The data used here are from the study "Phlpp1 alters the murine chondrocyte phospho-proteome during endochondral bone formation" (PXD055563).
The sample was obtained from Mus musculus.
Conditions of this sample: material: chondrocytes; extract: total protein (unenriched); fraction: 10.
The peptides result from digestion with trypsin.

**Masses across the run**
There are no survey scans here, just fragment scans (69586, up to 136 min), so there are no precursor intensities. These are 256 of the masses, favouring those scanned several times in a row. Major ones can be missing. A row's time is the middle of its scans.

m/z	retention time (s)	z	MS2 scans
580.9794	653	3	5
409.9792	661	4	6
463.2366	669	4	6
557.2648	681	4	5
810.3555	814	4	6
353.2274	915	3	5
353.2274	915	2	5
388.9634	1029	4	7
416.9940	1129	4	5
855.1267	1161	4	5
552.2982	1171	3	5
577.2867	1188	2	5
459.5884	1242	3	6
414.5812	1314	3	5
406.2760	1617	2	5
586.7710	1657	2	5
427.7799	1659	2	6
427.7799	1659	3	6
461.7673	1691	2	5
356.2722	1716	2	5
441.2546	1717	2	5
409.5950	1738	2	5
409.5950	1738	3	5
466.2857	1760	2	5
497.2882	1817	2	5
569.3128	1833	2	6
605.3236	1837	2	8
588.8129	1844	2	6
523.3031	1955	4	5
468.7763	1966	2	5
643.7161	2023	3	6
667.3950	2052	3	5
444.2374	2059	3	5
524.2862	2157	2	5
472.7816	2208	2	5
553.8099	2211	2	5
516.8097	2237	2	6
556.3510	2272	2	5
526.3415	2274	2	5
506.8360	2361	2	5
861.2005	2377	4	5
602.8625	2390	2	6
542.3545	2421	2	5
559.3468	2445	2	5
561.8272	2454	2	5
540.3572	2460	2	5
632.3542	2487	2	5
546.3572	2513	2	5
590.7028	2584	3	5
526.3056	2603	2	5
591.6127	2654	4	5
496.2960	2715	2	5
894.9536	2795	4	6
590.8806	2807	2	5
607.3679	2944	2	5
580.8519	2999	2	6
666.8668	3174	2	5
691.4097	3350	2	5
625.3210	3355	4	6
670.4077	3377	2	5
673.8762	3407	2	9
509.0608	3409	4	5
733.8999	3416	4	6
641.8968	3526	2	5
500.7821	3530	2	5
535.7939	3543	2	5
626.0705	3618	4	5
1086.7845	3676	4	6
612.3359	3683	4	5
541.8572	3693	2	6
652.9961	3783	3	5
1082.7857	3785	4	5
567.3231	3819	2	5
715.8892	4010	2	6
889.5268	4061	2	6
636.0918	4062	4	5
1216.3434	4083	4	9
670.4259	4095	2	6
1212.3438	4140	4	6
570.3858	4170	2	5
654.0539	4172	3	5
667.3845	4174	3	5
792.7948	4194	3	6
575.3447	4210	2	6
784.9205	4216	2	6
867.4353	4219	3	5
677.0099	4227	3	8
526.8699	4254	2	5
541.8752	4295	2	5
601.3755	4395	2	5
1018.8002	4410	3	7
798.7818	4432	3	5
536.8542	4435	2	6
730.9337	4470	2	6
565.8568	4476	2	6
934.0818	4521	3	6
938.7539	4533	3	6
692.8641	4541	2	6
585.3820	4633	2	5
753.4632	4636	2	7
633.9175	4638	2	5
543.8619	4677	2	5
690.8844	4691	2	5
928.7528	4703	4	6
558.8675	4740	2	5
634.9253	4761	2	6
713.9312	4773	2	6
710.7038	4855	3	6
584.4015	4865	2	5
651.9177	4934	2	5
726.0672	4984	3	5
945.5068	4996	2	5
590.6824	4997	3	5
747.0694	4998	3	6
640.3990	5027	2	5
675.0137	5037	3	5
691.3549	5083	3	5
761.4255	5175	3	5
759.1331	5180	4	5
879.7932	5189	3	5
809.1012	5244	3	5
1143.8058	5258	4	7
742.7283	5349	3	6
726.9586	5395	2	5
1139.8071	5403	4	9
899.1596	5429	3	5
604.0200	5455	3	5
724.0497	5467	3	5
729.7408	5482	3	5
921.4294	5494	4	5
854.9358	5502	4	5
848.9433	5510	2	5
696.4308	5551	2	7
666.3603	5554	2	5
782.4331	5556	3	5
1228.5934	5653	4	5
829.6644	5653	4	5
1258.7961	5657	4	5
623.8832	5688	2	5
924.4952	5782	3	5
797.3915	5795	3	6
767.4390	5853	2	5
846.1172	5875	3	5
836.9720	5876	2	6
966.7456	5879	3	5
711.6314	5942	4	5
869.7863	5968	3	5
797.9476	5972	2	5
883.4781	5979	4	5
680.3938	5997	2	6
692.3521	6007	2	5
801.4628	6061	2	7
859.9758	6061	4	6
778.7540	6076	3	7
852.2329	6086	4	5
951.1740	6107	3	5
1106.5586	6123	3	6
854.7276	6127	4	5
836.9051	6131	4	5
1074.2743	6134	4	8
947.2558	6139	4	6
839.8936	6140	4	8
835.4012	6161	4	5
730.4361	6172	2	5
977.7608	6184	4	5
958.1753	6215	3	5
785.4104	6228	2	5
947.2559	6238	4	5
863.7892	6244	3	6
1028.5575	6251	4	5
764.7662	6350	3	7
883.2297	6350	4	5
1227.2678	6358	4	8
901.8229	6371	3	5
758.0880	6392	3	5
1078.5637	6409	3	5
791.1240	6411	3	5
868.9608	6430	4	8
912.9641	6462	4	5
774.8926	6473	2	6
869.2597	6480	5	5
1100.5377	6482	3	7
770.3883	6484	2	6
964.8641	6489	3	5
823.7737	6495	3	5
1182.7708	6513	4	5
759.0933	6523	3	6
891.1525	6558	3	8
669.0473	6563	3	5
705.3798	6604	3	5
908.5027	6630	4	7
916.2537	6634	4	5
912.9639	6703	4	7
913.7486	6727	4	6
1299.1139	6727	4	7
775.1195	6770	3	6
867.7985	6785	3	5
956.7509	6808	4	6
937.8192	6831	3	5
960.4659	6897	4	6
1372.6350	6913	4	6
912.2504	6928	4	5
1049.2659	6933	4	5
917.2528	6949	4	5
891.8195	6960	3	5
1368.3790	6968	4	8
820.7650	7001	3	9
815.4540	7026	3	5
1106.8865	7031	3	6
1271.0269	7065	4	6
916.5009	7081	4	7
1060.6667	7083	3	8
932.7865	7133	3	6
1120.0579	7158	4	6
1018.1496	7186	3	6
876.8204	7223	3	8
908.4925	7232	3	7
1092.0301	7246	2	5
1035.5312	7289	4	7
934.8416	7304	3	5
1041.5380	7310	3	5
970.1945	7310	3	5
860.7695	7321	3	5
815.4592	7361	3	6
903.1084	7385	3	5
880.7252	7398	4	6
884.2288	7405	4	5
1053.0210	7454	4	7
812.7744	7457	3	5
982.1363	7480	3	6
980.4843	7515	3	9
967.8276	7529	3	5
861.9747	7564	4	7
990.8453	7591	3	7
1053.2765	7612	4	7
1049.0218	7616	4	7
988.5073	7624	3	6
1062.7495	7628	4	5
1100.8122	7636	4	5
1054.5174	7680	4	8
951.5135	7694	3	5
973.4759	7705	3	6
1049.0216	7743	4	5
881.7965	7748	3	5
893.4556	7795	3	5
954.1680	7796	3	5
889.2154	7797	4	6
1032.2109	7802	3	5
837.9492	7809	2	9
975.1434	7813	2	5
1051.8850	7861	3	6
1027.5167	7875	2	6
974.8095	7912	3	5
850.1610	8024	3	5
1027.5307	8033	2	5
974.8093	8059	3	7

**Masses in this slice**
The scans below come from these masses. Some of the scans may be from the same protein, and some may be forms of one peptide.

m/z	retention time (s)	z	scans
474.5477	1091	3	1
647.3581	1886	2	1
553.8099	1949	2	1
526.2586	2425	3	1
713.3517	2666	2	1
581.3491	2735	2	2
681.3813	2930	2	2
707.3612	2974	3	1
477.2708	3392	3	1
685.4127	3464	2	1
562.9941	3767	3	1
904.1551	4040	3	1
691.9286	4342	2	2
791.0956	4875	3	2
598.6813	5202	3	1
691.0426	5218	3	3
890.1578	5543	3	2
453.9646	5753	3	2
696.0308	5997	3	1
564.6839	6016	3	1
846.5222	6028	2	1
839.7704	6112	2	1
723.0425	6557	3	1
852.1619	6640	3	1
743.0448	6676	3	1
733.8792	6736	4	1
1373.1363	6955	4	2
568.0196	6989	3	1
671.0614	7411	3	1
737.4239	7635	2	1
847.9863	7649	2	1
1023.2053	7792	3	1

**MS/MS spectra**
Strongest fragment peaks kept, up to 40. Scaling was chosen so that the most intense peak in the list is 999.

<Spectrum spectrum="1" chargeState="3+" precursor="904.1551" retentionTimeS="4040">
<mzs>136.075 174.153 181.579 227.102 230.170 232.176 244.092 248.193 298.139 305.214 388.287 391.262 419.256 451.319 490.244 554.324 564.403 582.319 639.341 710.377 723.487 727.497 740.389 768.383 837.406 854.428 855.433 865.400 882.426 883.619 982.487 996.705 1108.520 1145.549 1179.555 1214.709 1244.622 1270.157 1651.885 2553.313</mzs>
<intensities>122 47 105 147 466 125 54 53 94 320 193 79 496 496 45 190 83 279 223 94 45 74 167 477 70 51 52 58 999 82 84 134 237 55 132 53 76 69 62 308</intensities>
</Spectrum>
Marked peaks:
451.32  y1 +K[+304.2071]
883.62  y2 +K[+304.2071]
996.71  y3 +L
419.26  b1 +[+304.2071]-N
582.32  b2 +Y
639.34  b3 +G
768.38  b4 +E
882.43  b5 +N
1108.52  b7 +PE
1179.56  b8 +A
865.40  b5-NH3
391.26  a1
554.32  a2
740.39  a4
854.43  a5
227.10  internal PE
244.09  internal EN
298.14  internal PEA
136.08  imm(Y)
305.21  cleaved tag
855.43  a5 13C
Sequence: [+304.2071]-NYGENPEAYNEELK[+304.2071]K[+304.2071]
ID confidence: 0.99
Lower-ranked matches: none

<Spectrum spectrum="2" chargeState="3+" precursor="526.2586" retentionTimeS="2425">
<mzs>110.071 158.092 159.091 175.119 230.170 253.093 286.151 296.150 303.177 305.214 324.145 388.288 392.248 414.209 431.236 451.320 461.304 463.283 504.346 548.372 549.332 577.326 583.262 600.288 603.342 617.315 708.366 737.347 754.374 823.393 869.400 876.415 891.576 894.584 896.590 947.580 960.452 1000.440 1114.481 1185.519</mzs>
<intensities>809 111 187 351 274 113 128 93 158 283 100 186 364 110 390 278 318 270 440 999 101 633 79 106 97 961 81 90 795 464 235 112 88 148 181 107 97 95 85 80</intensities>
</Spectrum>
Marked peaks:
175.12  y1 +R
303.18  y2 +Q
431.24  y3 +Q
617.32  y4 +W
754.37  y5 +H
869.40  y6 +D
1000.44  y7 +M
1114.48  y8 +N
1185.52  y9 +A
392.25  b1 +[+304.2071]-S
463.28  b2 +A
577.33  b3 +N
708.37  b4 +M
823.39  b5 +D
960.45  b6 +H
158.09  y1-NH3
286.15  y2-NH3
414.21  y3-NH3
600.29  y4-NH3
737.35  y5-NH3
549.33  a3
253.09  internal DH
296.15  internal HW-CO
324.15  internal HW
110.07  imm(H)
159.09  imm(W)
305.21  cleaved tag
Sequence: [+304.2071]-SANMDHWQQR
ID confidence: 0.99
Lower-ranked matches: none

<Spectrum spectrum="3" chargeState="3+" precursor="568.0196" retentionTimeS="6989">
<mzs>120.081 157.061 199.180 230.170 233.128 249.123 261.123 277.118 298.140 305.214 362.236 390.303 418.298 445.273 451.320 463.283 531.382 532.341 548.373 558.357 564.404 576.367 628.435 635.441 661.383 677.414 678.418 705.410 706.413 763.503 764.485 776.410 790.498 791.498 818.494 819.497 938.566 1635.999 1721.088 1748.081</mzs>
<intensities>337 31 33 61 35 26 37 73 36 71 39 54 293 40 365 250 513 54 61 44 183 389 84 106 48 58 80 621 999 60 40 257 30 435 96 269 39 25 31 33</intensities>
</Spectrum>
Marked peaks:
451.32  y1 +K[+304.2071]
564.40  y2 +L
635.44  y3 +A
764.49  y4 +E
418.30  b1 +[+304.2071]-I
531.38  b2 +I
628.44  b3 +P
791.50  b4 +Y
938.57  b5 +F
390.30  a1
763.50  a4
120.08  imm(F)
305.21  cleaved tag
Sequence: [+304.2071]-IIPYFEALK[+304.2071]
ID confidence: 0.99
Lower-ranked matches: none

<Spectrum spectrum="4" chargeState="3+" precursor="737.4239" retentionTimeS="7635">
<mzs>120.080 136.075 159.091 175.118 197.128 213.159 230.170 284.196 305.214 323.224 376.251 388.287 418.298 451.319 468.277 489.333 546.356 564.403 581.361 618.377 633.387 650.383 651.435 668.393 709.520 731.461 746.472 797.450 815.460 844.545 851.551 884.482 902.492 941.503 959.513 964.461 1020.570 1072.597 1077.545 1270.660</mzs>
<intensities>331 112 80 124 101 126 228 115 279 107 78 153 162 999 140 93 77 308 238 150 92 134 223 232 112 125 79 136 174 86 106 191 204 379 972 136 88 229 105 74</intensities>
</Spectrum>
Marked peaks:
451.32  y1 +K[+304.2071]
564.40  y2 +L
651.44  y3 +S
851.55  y5 +LS
468.28  b1 +[+304.2071]-Y
581.36  b2 +I
668.39  b3 +S
815.46  b4 +F
902.49  b5 +S
959.51  b6 +G
1072.60  b7 +I
650.38  b3-H2O
797.45  b4-H2O
884.48  b5-H2O
941.50  b6-H2O
1270.66  b9-H2O
120.08  imm(F)
136.08  imm(Y)
305.21  cleaved tag
Sequence: [+304.2071]-YISFSGIESALSSLK[+304.2071]
ID confidence: 0.99
Lower-ranked matches: none

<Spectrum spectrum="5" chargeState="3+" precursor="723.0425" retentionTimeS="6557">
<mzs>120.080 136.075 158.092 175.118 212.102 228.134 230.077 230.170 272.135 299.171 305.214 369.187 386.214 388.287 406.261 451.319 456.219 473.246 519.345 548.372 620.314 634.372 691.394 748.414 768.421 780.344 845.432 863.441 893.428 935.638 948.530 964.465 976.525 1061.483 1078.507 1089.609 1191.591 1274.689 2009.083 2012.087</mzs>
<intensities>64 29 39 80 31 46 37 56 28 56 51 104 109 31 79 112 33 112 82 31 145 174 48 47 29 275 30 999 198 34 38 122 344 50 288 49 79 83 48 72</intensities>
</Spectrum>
Marked peaks:
175.12  y1 +R
386.21  y3 +PN
473.25  y4 +S
620.31  y5 +F
780.34  y6 +C[+57.0215]
893.43  y7 +L
964.47  y8 +A
1078.51  y9 +N
1191.59  y10 +I
406.26  b1 +[+304.2071]-T
519.35  b2 +L
634.37  b3 +D
691.39  b4 +G
748.41  b5 +G
863.44  b6 +D
976.53  b7 +I
1089.61  b8 +I
1274.69  b10 +NA
158.09  y1-NH3
272.14  y2-NH3
369.19  y3-NH3
456.22  y4-NH3
1061.48  y9-NH3
845.43  b6-H2O
948.53  a7
212.10  internal PN
228.13  internal IN
230.08  internal DGG
299.17  internal INA
120.08  imm(F)
305.21  cleaved tag
Sequence: [+304.2071]-TLDGGDIINALC[+57.0215]FSPNR
ID confidence: 0.99
Lower-ranked matches: none

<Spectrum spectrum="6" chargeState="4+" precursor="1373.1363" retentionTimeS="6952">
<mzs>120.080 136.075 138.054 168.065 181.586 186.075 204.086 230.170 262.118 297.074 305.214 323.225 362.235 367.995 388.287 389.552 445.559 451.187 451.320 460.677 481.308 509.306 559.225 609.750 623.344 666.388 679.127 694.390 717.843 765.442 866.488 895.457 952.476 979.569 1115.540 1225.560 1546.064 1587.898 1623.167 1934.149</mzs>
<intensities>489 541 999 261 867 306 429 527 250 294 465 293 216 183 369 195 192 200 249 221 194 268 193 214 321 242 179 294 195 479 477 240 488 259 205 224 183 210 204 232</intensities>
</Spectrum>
Marked peaks: no ion series assigned
Sequence: unassigned

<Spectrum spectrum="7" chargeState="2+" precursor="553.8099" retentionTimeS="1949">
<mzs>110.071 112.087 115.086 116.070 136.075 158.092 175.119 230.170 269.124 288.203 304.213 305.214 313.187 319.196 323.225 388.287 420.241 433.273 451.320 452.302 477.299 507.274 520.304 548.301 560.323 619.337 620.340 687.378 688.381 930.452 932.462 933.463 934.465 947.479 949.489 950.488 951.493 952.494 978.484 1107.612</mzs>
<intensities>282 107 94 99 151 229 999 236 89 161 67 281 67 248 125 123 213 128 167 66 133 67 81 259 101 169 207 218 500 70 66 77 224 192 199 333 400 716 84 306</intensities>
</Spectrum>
Marked peaks:
175.12  y1 +R
687.38  y6
420.24  b1 +[+304.2071]-D
548.30  b2 +Q
619.34  b3 +A
158.09  y1-NH3
520.30  a2
313.19  internal QAI
112.09  imm(R-NH3)
305.21  cleaved tag
Sequence: [+304.2071]-DQAIAER
ID confidence: 0.80
Lower-ranked matches: none

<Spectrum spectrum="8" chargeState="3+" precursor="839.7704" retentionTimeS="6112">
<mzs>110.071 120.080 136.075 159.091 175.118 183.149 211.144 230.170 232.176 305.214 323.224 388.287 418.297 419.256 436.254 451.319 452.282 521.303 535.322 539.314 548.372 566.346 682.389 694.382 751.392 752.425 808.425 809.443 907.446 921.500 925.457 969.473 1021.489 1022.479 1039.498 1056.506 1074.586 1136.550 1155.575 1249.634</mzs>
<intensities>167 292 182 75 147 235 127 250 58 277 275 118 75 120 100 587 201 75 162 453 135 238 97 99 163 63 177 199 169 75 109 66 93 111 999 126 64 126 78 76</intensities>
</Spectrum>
Marked peaks:
451.32  y1 +K[+304.2071]
566.35  y2 +D
752.43  y3 +W
809.44  y4 +G
969.47  y5 +C[+57.0215]
1056.51  y6 +S
1155.58  y7 +V
452.28  b1 +[+304.2071]-F
539.31  b2 +S
751.39  b4 +PN[+0.9840]
925.46  b6 +SS
1039.50  b7 +N
1136.55  b8 +P
1249.63  b9 +I
521.30  b2-H2O
907.45  b6-H2O
1021.49  b7-H2O
1022.48  b7-NH3
183.15  internal PI-CO
211.14  internal PI
120.08  imm(F)
159.09  imm(W)
305.21  cleaved tag
Sequence: [+304.2071]-FSPN[+0.9840]SSNPIIVSC[+57.0215]GWDK[+304.2071]
ID confidence: 0.98
Lower-ranked matches: none

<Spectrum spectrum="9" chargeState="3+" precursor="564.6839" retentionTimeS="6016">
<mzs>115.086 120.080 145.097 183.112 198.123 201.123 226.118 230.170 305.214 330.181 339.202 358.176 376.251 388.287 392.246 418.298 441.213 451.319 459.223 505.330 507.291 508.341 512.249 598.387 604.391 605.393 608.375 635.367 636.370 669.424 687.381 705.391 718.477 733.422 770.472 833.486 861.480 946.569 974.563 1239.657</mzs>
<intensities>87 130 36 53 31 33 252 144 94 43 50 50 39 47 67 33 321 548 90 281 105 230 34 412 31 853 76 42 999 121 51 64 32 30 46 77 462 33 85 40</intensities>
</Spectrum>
Marked peaks:
451.32  y1 +K[+304.2071]
508.34  y2 +G
605.39  y3 +P
718.48  y4 +I
392.25  b1 +[+304.2071]-S
505.33  b2 +L
636.37  b3 +M
733.42  b4 +P
861.48  b5 +Q
974.56  b6 +I
608.38  a3
833.49  a5
946.57  a6
198.12  internal PQ-CO
226.12  internal PQ
339.20  internal PQI
305.21  cleaved tag
Sequence: [+304.2071]-SLMPQIIPGK[+304.2071]
ID confidence: 0.99
Lower-ranked matches: none

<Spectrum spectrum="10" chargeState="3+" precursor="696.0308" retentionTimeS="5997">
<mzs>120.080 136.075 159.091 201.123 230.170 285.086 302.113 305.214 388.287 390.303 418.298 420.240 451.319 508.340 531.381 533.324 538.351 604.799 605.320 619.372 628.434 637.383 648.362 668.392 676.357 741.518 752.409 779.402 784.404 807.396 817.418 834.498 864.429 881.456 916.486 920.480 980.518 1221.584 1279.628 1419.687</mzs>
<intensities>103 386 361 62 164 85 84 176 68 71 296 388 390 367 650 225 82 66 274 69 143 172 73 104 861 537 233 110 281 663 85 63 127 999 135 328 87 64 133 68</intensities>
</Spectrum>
Marked peaks:
451.32  y1 +K[+304.2071]
508.34  y2 +G
637.38  y3 +E
752.41  y4 +N[+0.9840]
980.52  y6 +DL
420.24  b1 +[+304.2071]-D
605.32  b3 +GQ
676.36  b4 +A
807.40  b5 +M
920.48  b6 +L
1221.58  b8 +WD
619.37  y3-H2O
648.36  a4
779.40  a5
302.11  internal WD
159.09  imm(W)
305.21  cleaved tag
Sequence: [+304.2071]-DGQAMLWDLN[+0.9840]EGK[+304.2071]
ID confidence: 0.99
Lower-ranked matches: none

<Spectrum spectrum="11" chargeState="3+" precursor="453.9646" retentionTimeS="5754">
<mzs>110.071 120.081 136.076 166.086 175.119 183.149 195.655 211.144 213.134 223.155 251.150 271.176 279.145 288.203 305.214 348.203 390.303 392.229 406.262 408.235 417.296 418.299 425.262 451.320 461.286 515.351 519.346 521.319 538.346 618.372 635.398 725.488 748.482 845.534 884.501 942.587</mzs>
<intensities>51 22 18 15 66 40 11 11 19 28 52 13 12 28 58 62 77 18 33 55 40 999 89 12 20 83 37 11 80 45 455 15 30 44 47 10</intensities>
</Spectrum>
Marked peaks:
175.12  y1 +R
288.20  y2 +I
425.26  y3 +H
213.13  y3²⁺
538.35  y4 +L
635.40  y5 +P
748.48  y6 +L
845.53  y7 +P
942.59  y8 +P
418.30  b1 +[+304.2071]-L
515.35  b2 +P
725.49  b4 +PL
271.18  y2-NH3
408.24  y3-NH3
521.32  y4-NH3
618.37  y5-NH3
390.30  a1
183.15  internal PL-CO
211.14  internal PL
223.16  internal LH-CO
251.15  internal LH
348.20  internal PLH
461.29  internal LPLH
110.07  imm(H)
305.21  cleaved tag
Sequence: [+304.2071]-LPPLPLHIR
ID confidence: 0.99
Lower-ranked matches: none

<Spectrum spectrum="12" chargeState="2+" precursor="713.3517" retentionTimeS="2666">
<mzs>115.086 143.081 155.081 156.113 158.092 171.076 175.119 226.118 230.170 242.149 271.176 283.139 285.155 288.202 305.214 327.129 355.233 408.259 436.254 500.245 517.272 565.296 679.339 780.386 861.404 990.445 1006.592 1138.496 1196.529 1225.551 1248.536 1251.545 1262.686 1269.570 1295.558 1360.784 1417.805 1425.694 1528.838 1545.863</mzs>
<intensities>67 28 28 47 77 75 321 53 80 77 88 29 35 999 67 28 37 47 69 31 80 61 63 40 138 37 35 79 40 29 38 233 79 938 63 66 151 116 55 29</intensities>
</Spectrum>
Marked peaks:
175.12  y1 +R
288.20  y2 +L
517.27  y4 +ND
861.40  y8
990.45  y9 +E
436.25  b1 +[+304.2071]-M
565.30  b2 +E
679.34  b4 +GG
780.39  b5 +T
1138.50  b8 +END
158.09  y1-NH3
271.18  y2-NH3
500.25  y4-NH3
408.26  a1
1425.69  prec
305.21  cleaved tag
Sequence: [+304.2071]-MEGGTENDLR
ID confidence: 0.99
Lower-ranked matches: none

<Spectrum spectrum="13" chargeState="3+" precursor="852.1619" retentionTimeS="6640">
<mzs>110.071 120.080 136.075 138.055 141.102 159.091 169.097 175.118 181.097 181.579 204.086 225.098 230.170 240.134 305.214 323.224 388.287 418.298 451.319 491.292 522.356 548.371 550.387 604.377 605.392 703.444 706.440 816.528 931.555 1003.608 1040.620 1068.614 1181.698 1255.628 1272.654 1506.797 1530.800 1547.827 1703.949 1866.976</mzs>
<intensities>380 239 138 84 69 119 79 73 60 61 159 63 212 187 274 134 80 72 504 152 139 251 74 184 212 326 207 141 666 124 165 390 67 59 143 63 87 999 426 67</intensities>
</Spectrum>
Marked peaks:
451.32  y1 +K[+304.2071]
548.37  y2 +P
605.39  y3 +G
706.44  y4 +T
1003.61  y7 +PTV
491.29  b1 +[+304.2071]-W
604.38  b2 +L
703.44  b3 +V
816.53  b4 +I
931.56  b5 +D
1068.61  b6 +H
1181.70  b7 +I
1040.62  a6
141.10  internal PA-CO
169.10  internal PA
240.13  internal PAA
110.07  imm(H)
159.09  imm(W)
305.21  cleaved tag
Sequence: [+304.2071]-WLVIDHIPAAMPTVTGPK[+304.2071]
ID confidence: 0.99
Lower-ranked matches: none

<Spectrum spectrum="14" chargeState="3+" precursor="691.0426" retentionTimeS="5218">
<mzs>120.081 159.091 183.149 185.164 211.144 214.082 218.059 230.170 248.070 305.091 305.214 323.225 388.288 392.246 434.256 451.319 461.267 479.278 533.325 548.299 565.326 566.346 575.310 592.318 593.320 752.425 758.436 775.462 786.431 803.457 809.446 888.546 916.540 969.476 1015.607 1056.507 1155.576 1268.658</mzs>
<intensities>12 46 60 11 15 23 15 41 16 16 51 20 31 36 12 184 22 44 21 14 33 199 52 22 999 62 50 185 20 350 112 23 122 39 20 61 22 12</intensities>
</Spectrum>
Compared with scan 8, the neutral mass is about 446.18 Da lighter. Shared peaks include that scan's y1, y2, y3, y4, y5, y6 and y7. Moved by the same mass: that scan's b6 to 479.28 (b2 here), b7 to 593.32 (b3 here), b9 to 803.46 (b5 here).
Marked peaks:
451.32  y1 +K[+304.2071]
566.35  y2 +D
752.43  y3 +W
809.45  y4 +G
969.48  y5 +C[+57.0215]
1056.51  y6 +S
1155.58  y7 +V
1268.66  y8 +I
392.25  b1 +[+304.2071]-S
479.28  b2 +S
593.32  b3 +N
803.46  b5 +PI
916.54  b6 +I
1015.61  b7 +V
461.27  b2-H2O
575.31  b3-H2O
786.43  b5-NH3
565.33  a3
775.46  a5
888.55  a6
183.15  internal PI-CO
211.14  internal PI
218.06  internal C[+57.0215]G
248.07  internal SC[+57.0215]
305.09  internal SC[+57.0215]G
159.09  imm(W)
305.21  cleaved tag
Sequence: [+304.2071]-SSNPIIVSC[+57.0215]GWDK[+304.2071]
ID confidence: 0.99
Lower-ranked matches: none

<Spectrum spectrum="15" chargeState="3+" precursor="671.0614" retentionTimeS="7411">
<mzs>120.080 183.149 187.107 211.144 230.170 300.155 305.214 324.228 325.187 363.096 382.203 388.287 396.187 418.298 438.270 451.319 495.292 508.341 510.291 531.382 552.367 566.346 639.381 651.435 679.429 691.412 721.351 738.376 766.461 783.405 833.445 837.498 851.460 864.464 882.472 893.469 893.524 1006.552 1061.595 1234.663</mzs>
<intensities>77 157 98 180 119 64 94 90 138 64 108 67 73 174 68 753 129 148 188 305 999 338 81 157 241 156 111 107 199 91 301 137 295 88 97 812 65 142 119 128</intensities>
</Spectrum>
Marked peaks: no ion series assigned
Sequence: unknown

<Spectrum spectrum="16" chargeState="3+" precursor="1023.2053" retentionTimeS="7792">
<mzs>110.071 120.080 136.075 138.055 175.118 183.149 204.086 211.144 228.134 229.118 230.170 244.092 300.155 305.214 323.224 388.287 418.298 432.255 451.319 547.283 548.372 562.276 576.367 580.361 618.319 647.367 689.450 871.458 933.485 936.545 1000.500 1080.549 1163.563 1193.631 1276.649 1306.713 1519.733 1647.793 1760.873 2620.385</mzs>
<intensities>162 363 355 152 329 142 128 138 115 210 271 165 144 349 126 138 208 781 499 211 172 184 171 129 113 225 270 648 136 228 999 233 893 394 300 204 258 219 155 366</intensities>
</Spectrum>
Marked peaks:
175.12  y1 +R
432.26  y4 +GIS
547.28  y5 +N[+0.9840]
618.32  y6 +A
933.49  y9 +MAL
1080.55  y10 +F
1193.63  y11 +I
1306.71  y12 +I
871.46  b6
1000.50  b7 +E
1163.56  b8 +Y
1276.65  b9 +L
1519.73  b11 +QD
1647.79  b12 +Q
1760.87  b13 +L
244.09  internal QD
300.16  internal LAN[+0.9840]
110.07  imm(H)
120.08  imm(F)
136.08  imm(Y)
305.21  cleaved tag
Sequence: [+304.2071]-HGGTVDEYLQDQLIIFMALAN[+0.9840]GISR via the M+1 peak
ID confidence: 0.90
Lower-ranked matches: none

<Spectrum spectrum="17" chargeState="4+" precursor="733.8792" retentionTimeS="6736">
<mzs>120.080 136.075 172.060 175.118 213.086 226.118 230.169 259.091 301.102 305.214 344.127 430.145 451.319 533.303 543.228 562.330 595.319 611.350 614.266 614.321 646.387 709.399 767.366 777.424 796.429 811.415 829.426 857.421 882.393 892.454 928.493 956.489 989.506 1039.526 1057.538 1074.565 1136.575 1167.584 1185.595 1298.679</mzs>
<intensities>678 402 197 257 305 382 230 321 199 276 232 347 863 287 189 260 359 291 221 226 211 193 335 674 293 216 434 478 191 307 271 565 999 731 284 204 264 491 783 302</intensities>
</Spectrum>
Marked peaks:
175.12  y1 +R
533.30  y5
646.39  y6 +I
777.42  y7 +M
892.45  y8 +D
989.51  y9 +P
1136.58  y10 +F
614.32  b3 +[+304.2071]-GHN[+0.9840]
857.42  b5 +GW
956.49  b6 +V
1057.54  b7 +T
1185.60  b8 +Q
1298.68  b9 +I
1039.53  b7-H2O
1167.58  b8-H2O
829.43  a5
928.49  a6
213.09  internal PD
226.12  internal PQ
344.13  internal PDM
120.08  imm(F)
305.21  cleaved tag
Sequence: [+304.2071]-GHN[+0.9840]GWVTQIATTPQFPDMILSASR
ID confidence: 0.95
Lower-ranked matches: none

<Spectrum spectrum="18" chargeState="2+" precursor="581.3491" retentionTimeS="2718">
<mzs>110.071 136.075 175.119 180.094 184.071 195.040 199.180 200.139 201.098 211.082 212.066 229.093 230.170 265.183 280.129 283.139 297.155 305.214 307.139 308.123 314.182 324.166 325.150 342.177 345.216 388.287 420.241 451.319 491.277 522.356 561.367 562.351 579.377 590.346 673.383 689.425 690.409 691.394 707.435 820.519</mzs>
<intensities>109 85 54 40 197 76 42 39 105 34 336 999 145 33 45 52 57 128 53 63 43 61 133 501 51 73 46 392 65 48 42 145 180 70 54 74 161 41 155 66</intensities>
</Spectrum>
Marked peaks:
451.32  y1 +K[+304.2071]
579.38  y2 +Q
707.44  y3 +Q
820.52  y4 +I
229.09  b2 +NN
342.18  b3 +L
561.37  y2-H2O
562.35  y2-NH3
689.43  y3-H2O
690.41  y3-NH3
211.08  b2-H2O
212.07  b2-NH3
324.17  b3-H2O
325.15  b3-NH3
201.10  a2
314.18  a3
305.21  cleaved tag
Sequence: NNLIQQK[+304.2071]
ID confidence: 0.99
Lower-ranked matches: none

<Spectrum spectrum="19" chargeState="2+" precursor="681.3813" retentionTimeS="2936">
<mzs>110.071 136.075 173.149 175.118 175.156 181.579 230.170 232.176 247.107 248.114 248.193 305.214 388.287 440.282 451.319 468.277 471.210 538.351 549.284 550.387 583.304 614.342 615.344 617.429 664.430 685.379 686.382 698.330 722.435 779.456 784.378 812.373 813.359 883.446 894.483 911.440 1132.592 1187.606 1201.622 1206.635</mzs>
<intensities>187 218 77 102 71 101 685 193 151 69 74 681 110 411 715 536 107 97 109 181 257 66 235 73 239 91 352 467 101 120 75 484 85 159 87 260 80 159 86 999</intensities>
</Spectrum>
Marked peaks: no ion series assigned
Sequence: no reliable match

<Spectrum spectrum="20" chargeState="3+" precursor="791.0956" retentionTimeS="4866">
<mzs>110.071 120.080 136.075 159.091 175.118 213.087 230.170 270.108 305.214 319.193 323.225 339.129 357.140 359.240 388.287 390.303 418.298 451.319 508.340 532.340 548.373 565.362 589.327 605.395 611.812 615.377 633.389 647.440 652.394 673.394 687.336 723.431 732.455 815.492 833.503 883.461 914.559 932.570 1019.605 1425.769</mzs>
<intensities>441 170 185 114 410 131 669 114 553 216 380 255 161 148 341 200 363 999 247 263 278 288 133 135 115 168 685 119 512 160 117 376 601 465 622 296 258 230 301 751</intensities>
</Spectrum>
Marked peaks:
451.32  y1 +K[+304.2071]
508.34  y2 +G
565.36  y3 +G
652.39  y4 +S
723.43  y5 +A
883.46  y6 +C[+57.0215]
418.30  b1 +[+304.2071]-L
532.34  b2 +N
633.39  b3 +T
732.46  b4 +V
833.50  b5 +T
932.57  b6 +V
1019.61  b7 +S
615.38  b3-H2O
815.49  b5-H2O
914.56  b6-H2O
390.30  a1
605.40  a3
213.09  internal PD
270.11  internal PDG
357.14  internal SPDG
305.21  cleaved tag
Sequence: [+304.2071]-LNTVTVSPDGSLC[+57.0215]ASGGK[+304.2071]
ID confidence: 0.99
Lower-ranked matches: none

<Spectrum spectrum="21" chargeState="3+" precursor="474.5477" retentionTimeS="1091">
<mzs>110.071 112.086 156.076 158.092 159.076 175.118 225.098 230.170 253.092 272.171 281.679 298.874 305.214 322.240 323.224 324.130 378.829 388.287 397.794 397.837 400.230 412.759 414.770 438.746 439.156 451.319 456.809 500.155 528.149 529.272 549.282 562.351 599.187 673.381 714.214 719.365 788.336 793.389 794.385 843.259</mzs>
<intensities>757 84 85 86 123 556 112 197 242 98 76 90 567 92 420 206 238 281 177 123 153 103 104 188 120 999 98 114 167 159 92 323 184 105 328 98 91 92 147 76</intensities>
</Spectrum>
Marked peaks:
451.32  y1 +K[+304.2071]
528.15  b4
599.19  b5 +A
714.21  b6 +D
843.26  b7 +E
562.35  y2-NH3
281.68  y2-NH3²⁺
500.16  a4
324.13  internal DHA
439.16  internal DHAD
110.07  imm(H)
305.21  cleaved tag
Sequence: DC[+57.0215]DHADEQK[+304.2071]
ID confidence: 0.99
Lower-ranked matches: none

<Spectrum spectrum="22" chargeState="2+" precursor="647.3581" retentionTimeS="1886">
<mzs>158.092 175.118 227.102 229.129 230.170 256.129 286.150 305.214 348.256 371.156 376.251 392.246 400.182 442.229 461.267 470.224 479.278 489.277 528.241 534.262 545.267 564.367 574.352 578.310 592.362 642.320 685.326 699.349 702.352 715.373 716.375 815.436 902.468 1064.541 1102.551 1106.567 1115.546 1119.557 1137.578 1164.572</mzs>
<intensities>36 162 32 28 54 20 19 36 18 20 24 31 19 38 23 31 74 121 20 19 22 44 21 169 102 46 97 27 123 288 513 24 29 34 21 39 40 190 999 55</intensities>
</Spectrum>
Marked peaks:
175.12  y1 +R
534.26  y5
702.35  y7 +PA
815.44  y8 +I
902.47  y9 +S
392.25  b1 +[+304.2071]-S
479.28  b2 +S
592.36  b3 +I
158.09  y1-NH3
286.15  y2-NH3
685.33  y7-NH3
461.27  b2-H2O
574.35  b3-H2O
564.37  a3
256.13  internal PAS
400.18  internal PASGS
528.24  internal PASGSQ
305.21  cleaved tag
Sequence: [+304.2071]-SSIPASGSQR
ID confidence: 0.99
Lower-ranked matches: none

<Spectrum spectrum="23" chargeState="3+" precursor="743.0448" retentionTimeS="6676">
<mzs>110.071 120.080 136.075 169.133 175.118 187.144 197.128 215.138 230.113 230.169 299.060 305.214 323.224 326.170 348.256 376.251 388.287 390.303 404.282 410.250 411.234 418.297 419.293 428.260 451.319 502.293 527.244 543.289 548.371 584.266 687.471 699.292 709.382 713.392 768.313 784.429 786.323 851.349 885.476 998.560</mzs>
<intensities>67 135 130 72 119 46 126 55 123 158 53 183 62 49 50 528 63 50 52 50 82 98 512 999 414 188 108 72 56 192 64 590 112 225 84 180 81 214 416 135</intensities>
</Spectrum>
Marked peaks:
175.12  y1 +R
428.26  y4 +PVG
543.29  y5 +D
713.39  y7 +GL
784.43  y8 +A
885.48  y9 +T
998.56  y10 +I
376.25  b1 +[+304.2071]-A
527.24  b2 +C[+47.9847]
584.27  b3 +G
699.29  b4 +D
786.32  b5 +S
410.25  y4-H2O
411.23  y4-NH3
768.31  b5-H2O
348.26  a1
169.13  internal PV-CO
187.14  internal TL-CO
197.13  internal PV
215.14  internal TL
230.11  internal TQ
326.17  internal LDP
305.21  cleaved tag
Sequence: [+304.2071]-AC[+47.9847]GDSTLTQITAGLDPVGR
ID confidence: 0.90
Lower-ranked matches: none

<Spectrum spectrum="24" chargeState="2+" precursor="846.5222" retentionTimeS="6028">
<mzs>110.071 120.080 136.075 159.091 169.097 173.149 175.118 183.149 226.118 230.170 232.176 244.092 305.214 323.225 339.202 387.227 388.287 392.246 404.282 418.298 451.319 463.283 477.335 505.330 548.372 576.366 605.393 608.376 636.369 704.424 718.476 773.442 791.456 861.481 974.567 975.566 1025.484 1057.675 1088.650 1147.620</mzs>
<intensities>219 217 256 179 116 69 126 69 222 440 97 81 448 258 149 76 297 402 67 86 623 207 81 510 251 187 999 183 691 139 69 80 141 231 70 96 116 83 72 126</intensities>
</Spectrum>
Same neutral mass as scan 9, at another charge and at about the same time. Shared peaks include scan 9's b1, b2, b3, b5, b6, y1, y3 and y4.
Marked peaks:
451.32  y1 +K[+304.2071]
605.39  y3 +PG
718.48  y4 +I
392.25  b1 +[+304.2071]-S
505.33  b2 +L
636.37  b3 +M
861.48  b5 +PQ
974.57  b6 +I
477.34  a2
608.38  a3
226.12  internal PQ
339.20  internal PQI
305.21  cleaved tag
Sequence: [+304.2071]-SLMPQIIPGK[+304.2071]
ID confidence: 0.98
Lower-ranked matches: none

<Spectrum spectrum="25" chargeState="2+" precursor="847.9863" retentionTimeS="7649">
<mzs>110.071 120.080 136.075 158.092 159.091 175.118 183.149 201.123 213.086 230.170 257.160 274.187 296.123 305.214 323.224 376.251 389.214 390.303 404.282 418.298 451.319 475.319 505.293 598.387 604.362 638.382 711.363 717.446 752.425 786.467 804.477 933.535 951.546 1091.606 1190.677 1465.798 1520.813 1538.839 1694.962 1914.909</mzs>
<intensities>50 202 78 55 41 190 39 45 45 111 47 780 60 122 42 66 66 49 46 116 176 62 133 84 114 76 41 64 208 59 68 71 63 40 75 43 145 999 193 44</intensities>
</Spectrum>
Marked peaks:
175.12  y1 +R
274.19  y2 +V
389.21  y3 +D
1091.61  y9
1190.68  y10 +V
376.25  b1 +[+304.2071]-A
505.29  b2 +E
604.36  b3 +V
717.45  b4 +L
804.48  b5 +S
951.55  b6 +F
158.09  y1-NH3
257.16  y2-NH3
786.47  b5-H2O
933.54  b6-H2O
1694.96  prec
201.12  internal LS
120.08  imm(F)
305.21  cleaved tag
Sequence: [+304.2071]-AEVLSFILEDVR
ID confidence: 0.99
Lower-ranked matches: none

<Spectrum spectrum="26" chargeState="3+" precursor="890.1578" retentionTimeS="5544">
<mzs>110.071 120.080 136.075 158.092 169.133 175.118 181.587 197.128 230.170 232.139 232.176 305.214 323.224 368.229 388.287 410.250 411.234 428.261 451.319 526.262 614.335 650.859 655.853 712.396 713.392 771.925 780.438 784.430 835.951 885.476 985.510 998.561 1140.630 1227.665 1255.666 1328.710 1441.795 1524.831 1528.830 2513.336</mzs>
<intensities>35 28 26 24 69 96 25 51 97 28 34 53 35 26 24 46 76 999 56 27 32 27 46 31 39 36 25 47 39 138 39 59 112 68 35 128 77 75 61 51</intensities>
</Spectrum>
Compared with scan 23, the neutral mass is about 441.34 Da heavier. The peaks in common include that scan's y1, y4, y7, y8, y9 and y10. Shifted by that mass: that scan's b4 to 1140.63 (b5 here), b5 to 1227.67 (b6 here).
Marked peaks:
175.12  y1 +R
232.14  y2 +G
428.26  y4 +PV
713.39  y7 +GLD
784.43  y8 +A
885.48  y9 +T
998.56  y10 +I
1528.83  y15
1140.63  b5
1227.67  b6 +S
614.34  b6²⁺
1328.71  b7 +T
1441.80  b8 +L
771.93  b9²⁺ +T
835.95  b10²⁺ +Q
158.09  y1-NH3
410.25  y4-H2O
411.23  y4-NH3
526.26  y5-NH3
655.85  b7-H2O²⁺
712.40  b8-H2O²⁺
1524.83  b9-H2O
169.13  internal PV-CO
197.13  internal PV
305.21  cleaved tag
Sequence: [+304.2071]-K[+304.2071]AC[+57.0215]GDSTLTQITAGLDPVGR
ID confidence: 0.99
Lower-ranked matches: none

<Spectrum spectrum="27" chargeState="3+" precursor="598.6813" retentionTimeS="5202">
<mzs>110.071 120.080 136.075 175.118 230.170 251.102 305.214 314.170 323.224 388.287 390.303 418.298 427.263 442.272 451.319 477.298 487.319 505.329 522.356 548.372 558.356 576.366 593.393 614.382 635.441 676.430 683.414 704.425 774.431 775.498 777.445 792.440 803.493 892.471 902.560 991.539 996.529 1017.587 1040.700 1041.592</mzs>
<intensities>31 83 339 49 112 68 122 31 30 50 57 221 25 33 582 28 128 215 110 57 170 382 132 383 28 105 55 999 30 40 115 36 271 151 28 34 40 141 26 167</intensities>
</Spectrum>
Marked peaks:
451.32  y1 +K[+304.2071]
614.38  y2 +Y
777.45  y3 +Y
892.47  y4 +D
991.54  y5 +V
418.30  b1 +[+304.2071]-I
505.33  b2 +S
576.37  b3 +A
704.43  b4 +Q
803.49  b5 +V
902.56  b6 +V
1017.59  b7 +D
487.32  b2-H2O
558.36  b3-H2O
390.30  a1
548.37  a3
676.43  a4
775.50  a5
314.17  internal VVD
136.08  imm(Y)
305.21  cleaved tag
Sequence: [+304.2071]-ISAQVVDYYK[+304.2071]
ID confidence: 0.99
Lower-ranked matches: none

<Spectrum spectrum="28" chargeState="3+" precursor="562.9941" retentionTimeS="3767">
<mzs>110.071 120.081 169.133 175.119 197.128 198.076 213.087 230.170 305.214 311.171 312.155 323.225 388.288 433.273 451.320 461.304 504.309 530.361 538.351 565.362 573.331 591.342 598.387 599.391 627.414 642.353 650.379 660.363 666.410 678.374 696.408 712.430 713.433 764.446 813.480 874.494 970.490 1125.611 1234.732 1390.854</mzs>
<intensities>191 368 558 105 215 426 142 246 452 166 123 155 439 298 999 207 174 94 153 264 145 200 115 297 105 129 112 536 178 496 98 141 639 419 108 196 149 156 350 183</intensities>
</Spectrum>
Marked peaks:
451.32  y1 +K[+304.2071]
565.36  y2 +N
666.41  y3 +T
813.48  y4 +F
433.27  b1 +[+304.2071]-Q
504.31  b2 +A
591.34  b3 +S
678.37  b4 +S
874.49  b6 +PV
573.33  b3-H2O
660.36  b4-H2O
650.38  a4
120.08  imm(F)
305.21  cleaved tag
Sequence: [+304.2071]-QASSPVFTNK[+304.2071]
ID confidence: 0.99
Lower-ranked matches: none

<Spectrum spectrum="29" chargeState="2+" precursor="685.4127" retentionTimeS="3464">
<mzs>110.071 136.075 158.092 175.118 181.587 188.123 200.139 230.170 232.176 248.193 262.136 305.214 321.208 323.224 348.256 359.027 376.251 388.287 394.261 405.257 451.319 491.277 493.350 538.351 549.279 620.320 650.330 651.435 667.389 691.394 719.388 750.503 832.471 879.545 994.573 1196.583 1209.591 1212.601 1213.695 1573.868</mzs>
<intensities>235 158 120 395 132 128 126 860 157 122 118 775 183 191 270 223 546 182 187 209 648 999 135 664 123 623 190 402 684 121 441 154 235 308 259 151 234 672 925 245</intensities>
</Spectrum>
Marked peaks:
451.32  y1 +K[+304.2071]
538.35  y2 +S
651.44  y3 +I
750.50  y4 +V
879.55  y5 +E
491.28  b2 +[+304.2071]-EG
620.32  b3 +E
719.39  b4 +V
832.47  b5 +I
691.39  a4
305.21  cleaved tag
Sequence: [+304.2071]-EGEVISK[+304.2071]
ID confidence: 0.98
Lower-ranked matches: none

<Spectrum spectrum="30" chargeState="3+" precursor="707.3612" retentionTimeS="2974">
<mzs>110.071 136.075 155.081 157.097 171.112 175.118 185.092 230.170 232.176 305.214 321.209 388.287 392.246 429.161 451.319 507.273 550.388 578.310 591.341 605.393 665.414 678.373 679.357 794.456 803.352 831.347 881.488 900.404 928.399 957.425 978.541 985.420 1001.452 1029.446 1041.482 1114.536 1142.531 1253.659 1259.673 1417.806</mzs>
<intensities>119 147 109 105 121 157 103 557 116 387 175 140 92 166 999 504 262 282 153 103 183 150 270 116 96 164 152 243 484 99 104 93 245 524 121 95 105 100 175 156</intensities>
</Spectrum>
Marked peaks:
451.32  y1 +K[+304.2071]
550.39  y2 +V
665.41  y3 +D
794.46  y4 +E
881.49  y5 +S
978.54  y6 +P
900.40  b8
1029.45  b9 +E
1142.53  b10 +I
171.11  a2
1001.45  a9
1114.54  a10
429.16  internal PSED
305.21  cleaved tag
Sequence: TPGTEEREEIPSEDVK[+304.2071]
ID confidence: 0.99
Lower-ranked matches: none

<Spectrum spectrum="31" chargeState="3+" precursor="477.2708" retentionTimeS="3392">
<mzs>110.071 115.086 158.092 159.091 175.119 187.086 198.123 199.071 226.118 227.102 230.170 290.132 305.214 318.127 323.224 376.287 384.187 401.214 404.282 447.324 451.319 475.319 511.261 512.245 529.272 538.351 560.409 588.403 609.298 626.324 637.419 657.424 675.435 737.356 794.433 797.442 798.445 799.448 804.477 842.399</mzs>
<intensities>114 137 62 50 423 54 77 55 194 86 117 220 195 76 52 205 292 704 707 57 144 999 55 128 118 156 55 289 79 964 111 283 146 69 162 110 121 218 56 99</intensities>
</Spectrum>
Marked peaks:
175.12  y1 +R
401.21  y3 +PE
529.27  y4 +Q
626.32  y5 +P
842.40  y7 +SE
404.28  b1 +[+304.2071]-V
475.32  b2 +A
588.40  b3 +L
675.44  b4 +S
804.48  b5 +E
158.09  y1-NH3
384.19  y3-NH3
511.26  y4-H2O
512.25  y4-NH3
609.30  y5-NH3
737.36  y6-H2O
657.42  b4-H2O
376.29  a1
447.32  a2
560.41  a3
198.12  internal PQ-CO
226.12  internal PQ
227.10  internal EP
305.21  cleaved tag
Sequence: [+304.2071]-VALSEPQPER
ID confidence: 0.99
Lower-ranked matches: none

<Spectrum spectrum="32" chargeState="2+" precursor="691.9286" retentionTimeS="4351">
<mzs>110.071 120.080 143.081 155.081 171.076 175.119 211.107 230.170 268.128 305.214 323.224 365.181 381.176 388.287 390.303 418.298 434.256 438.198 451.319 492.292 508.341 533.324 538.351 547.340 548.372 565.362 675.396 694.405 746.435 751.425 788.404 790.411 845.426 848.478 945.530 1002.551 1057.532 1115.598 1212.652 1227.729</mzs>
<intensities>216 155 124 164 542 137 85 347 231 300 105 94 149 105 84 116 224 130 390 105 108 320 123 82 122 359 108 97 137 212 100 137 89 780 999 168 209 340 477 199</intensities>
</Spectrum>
Marked peaks:
451.32  y1 +K[+304.2071]
538.35  y2 +S
418.30  b1 +[+304.2071]-L
533.32  b2 +D
746.44  b4 +VN
390.30  a1
305.21  cleaved tag
Sequence: [+304.2071]-LDVNVSK[+304.2071]
ID confidence: 0.90
Lower-ranked matches: none

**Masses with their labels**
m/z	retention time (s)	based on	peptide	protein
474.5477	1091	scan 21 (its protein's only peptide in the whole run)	DC[+57.0215]DHADEQK[+304.2071]	Cnbp (rests on one peptide)
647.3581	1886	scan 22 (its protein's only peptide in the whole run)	[+304.2071]-SSIPASGSQR	Gtse1 (rests on one peptide)
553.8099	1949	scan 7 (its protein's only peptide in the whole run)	[+304.2071]-DQAIAER (uncertain)	Zfyve19, if the peptide is right (rests on one peptide)
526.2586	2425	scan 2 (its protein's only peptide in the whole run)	[+304.2071]-SANMDHWQQR	Mat2b (rests on one peptide)
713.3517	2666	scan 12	[+304.2071]-MEGGTENDLR	Srrt
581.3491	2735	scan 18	NNLIQQK[+304.2071]	Mbnl1 (or a close relative)
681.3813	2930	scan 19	no label	-
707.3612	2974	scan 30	TPGTEEREEIPSEDVK[+304.2071]	Tmtc3
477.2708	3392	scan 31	[+304.2071]-VALSEPQPER	Srrt
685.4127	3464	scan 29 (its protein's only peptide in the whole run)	[+304.2071]-EGEVISK[+304.2071]	Cacnb2 (rests on one peptide)
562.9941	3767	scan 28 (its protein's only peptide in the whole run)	[+304.2071]-QASSPVFTNK[+304.2071]	Luzp1 (rests on one peptide)
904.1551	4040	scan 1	[+304.2071]-NYGENPEAYNEELK[+304.2071]K[+304.2071]	Ptpn23
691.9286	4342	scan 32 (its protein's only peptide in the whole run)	[+304.2071]-LDVNVSK[+304.2071]	Prim1 (rests on one peptide)
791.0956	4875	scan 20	[+304.2071]-LNTVTVSPDGSLC[+57.0215]ASGGK[+304.2071]	Rack1
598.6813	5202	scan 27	[+304.2071]-ISAQVVDYYK[+304.2071]	Ptpn23
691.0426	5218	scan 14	[+304.2071]-SSNPIIVSC[+57.0215]GWDK[+304.2071]	Rack1
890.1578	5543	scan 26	[+304.2071]-K[+304.2071]AC[+57.0215]GDSTLTQITAGLDPVGR	Gnb2
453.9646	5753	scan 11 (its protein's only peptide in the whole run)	[+304.2071]-LPPLPLHIR	Phactr4 (rests on one peptide)
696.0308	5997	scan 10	[+304.2071]-DGQAMLWDLN[+0.9840]EGK[+304.2071]	Rack1
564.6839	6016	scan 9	[+304.2071]-SLMPQIIPGK[+304.2071]	Tmtc3
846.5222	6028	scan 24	[+304.2071]-SLMPQIIPGK[+304.2071]	Tmtc3
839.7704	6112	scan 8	[+304.2071]-FSPN[+0.9840]SSNPIIVSC[+57.0215]GWDK[+304.2071]	Rack1
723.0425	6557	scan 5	[+304.2071]-TLDGGDIINALC[+57.0215]FSPNR	Rack1
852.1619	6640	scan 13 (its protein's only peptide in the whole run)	[+304.2071]-WLVIDHIPAAMPTVTGPK[+304.2071]	Cc2d1a (rests on one peptide)
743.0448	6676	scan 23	[+304.2071]-AC[+47.9847]GDSTLTQITAGLDPVGR	Gnb2
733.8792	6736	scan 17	[+304.2071]-GHN[+0.9840]GWVTQIATTPQFPDMILSASR	Rack1
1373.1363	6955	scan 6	no label	-
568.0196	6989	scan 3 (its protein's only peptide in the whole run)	[+304.2071]-IIPYFEALK[+304.2071]	Arhgap35 (rests on one peptide)
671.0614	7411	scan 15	no label	-
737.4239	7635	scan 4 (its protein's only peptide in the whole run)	[+304.2071]-YISFSGIESALSSLK[+304.2071]	Nsmce2 (rests on one peptide)
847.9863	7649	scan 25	[+304.2071]-AEVLSFILEDVR	Sympk
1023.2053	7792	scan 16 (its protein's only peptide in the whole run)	[+304.2071]-HGGTVDEYLQDQLIIFMALAN[+0.9840]GISR via the M+1 peak	RtcA (rests on one peptide)

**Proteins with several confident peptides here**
- Scans 1 and 27: 2 peptides of Tyrosine-protein phosphatase non-receptor type 23 (Ptpn23, Q6PB44). These scans cover residues 33-47 and 206-215 of its 1692 residues.
- Scans 5, 8, 10, 14, 17 and 20: 6 peptides of Small ribosomal subunit protein RACK1 (Rack1, P68040). These scans cover residues 13-36, 156-172, 195-225 and 229-245 of its 317 residues.
- Scans 9, 24 and 30: 2 peptides of Protein O-mannosyl-transferase TMTC3 (Tmtc3, Q8BRH0). These scans cover residues 513-522 and 839-854 of its 920 residues.
- Scans 12 and 31: 2 peptides of Serrate RNA effector molecule homolog (Srrt, Q99MR6). These scans cover residues 257-266 and 449-458 of its 875 residues.
- Scans 23 and 26: 2 peptides of Guanine nucleotide-binding protein G(I)/G(S)/G(T) subunit beta-2 (Gnb2, P62880). These scans cover residues 23-42 of its 340 residues.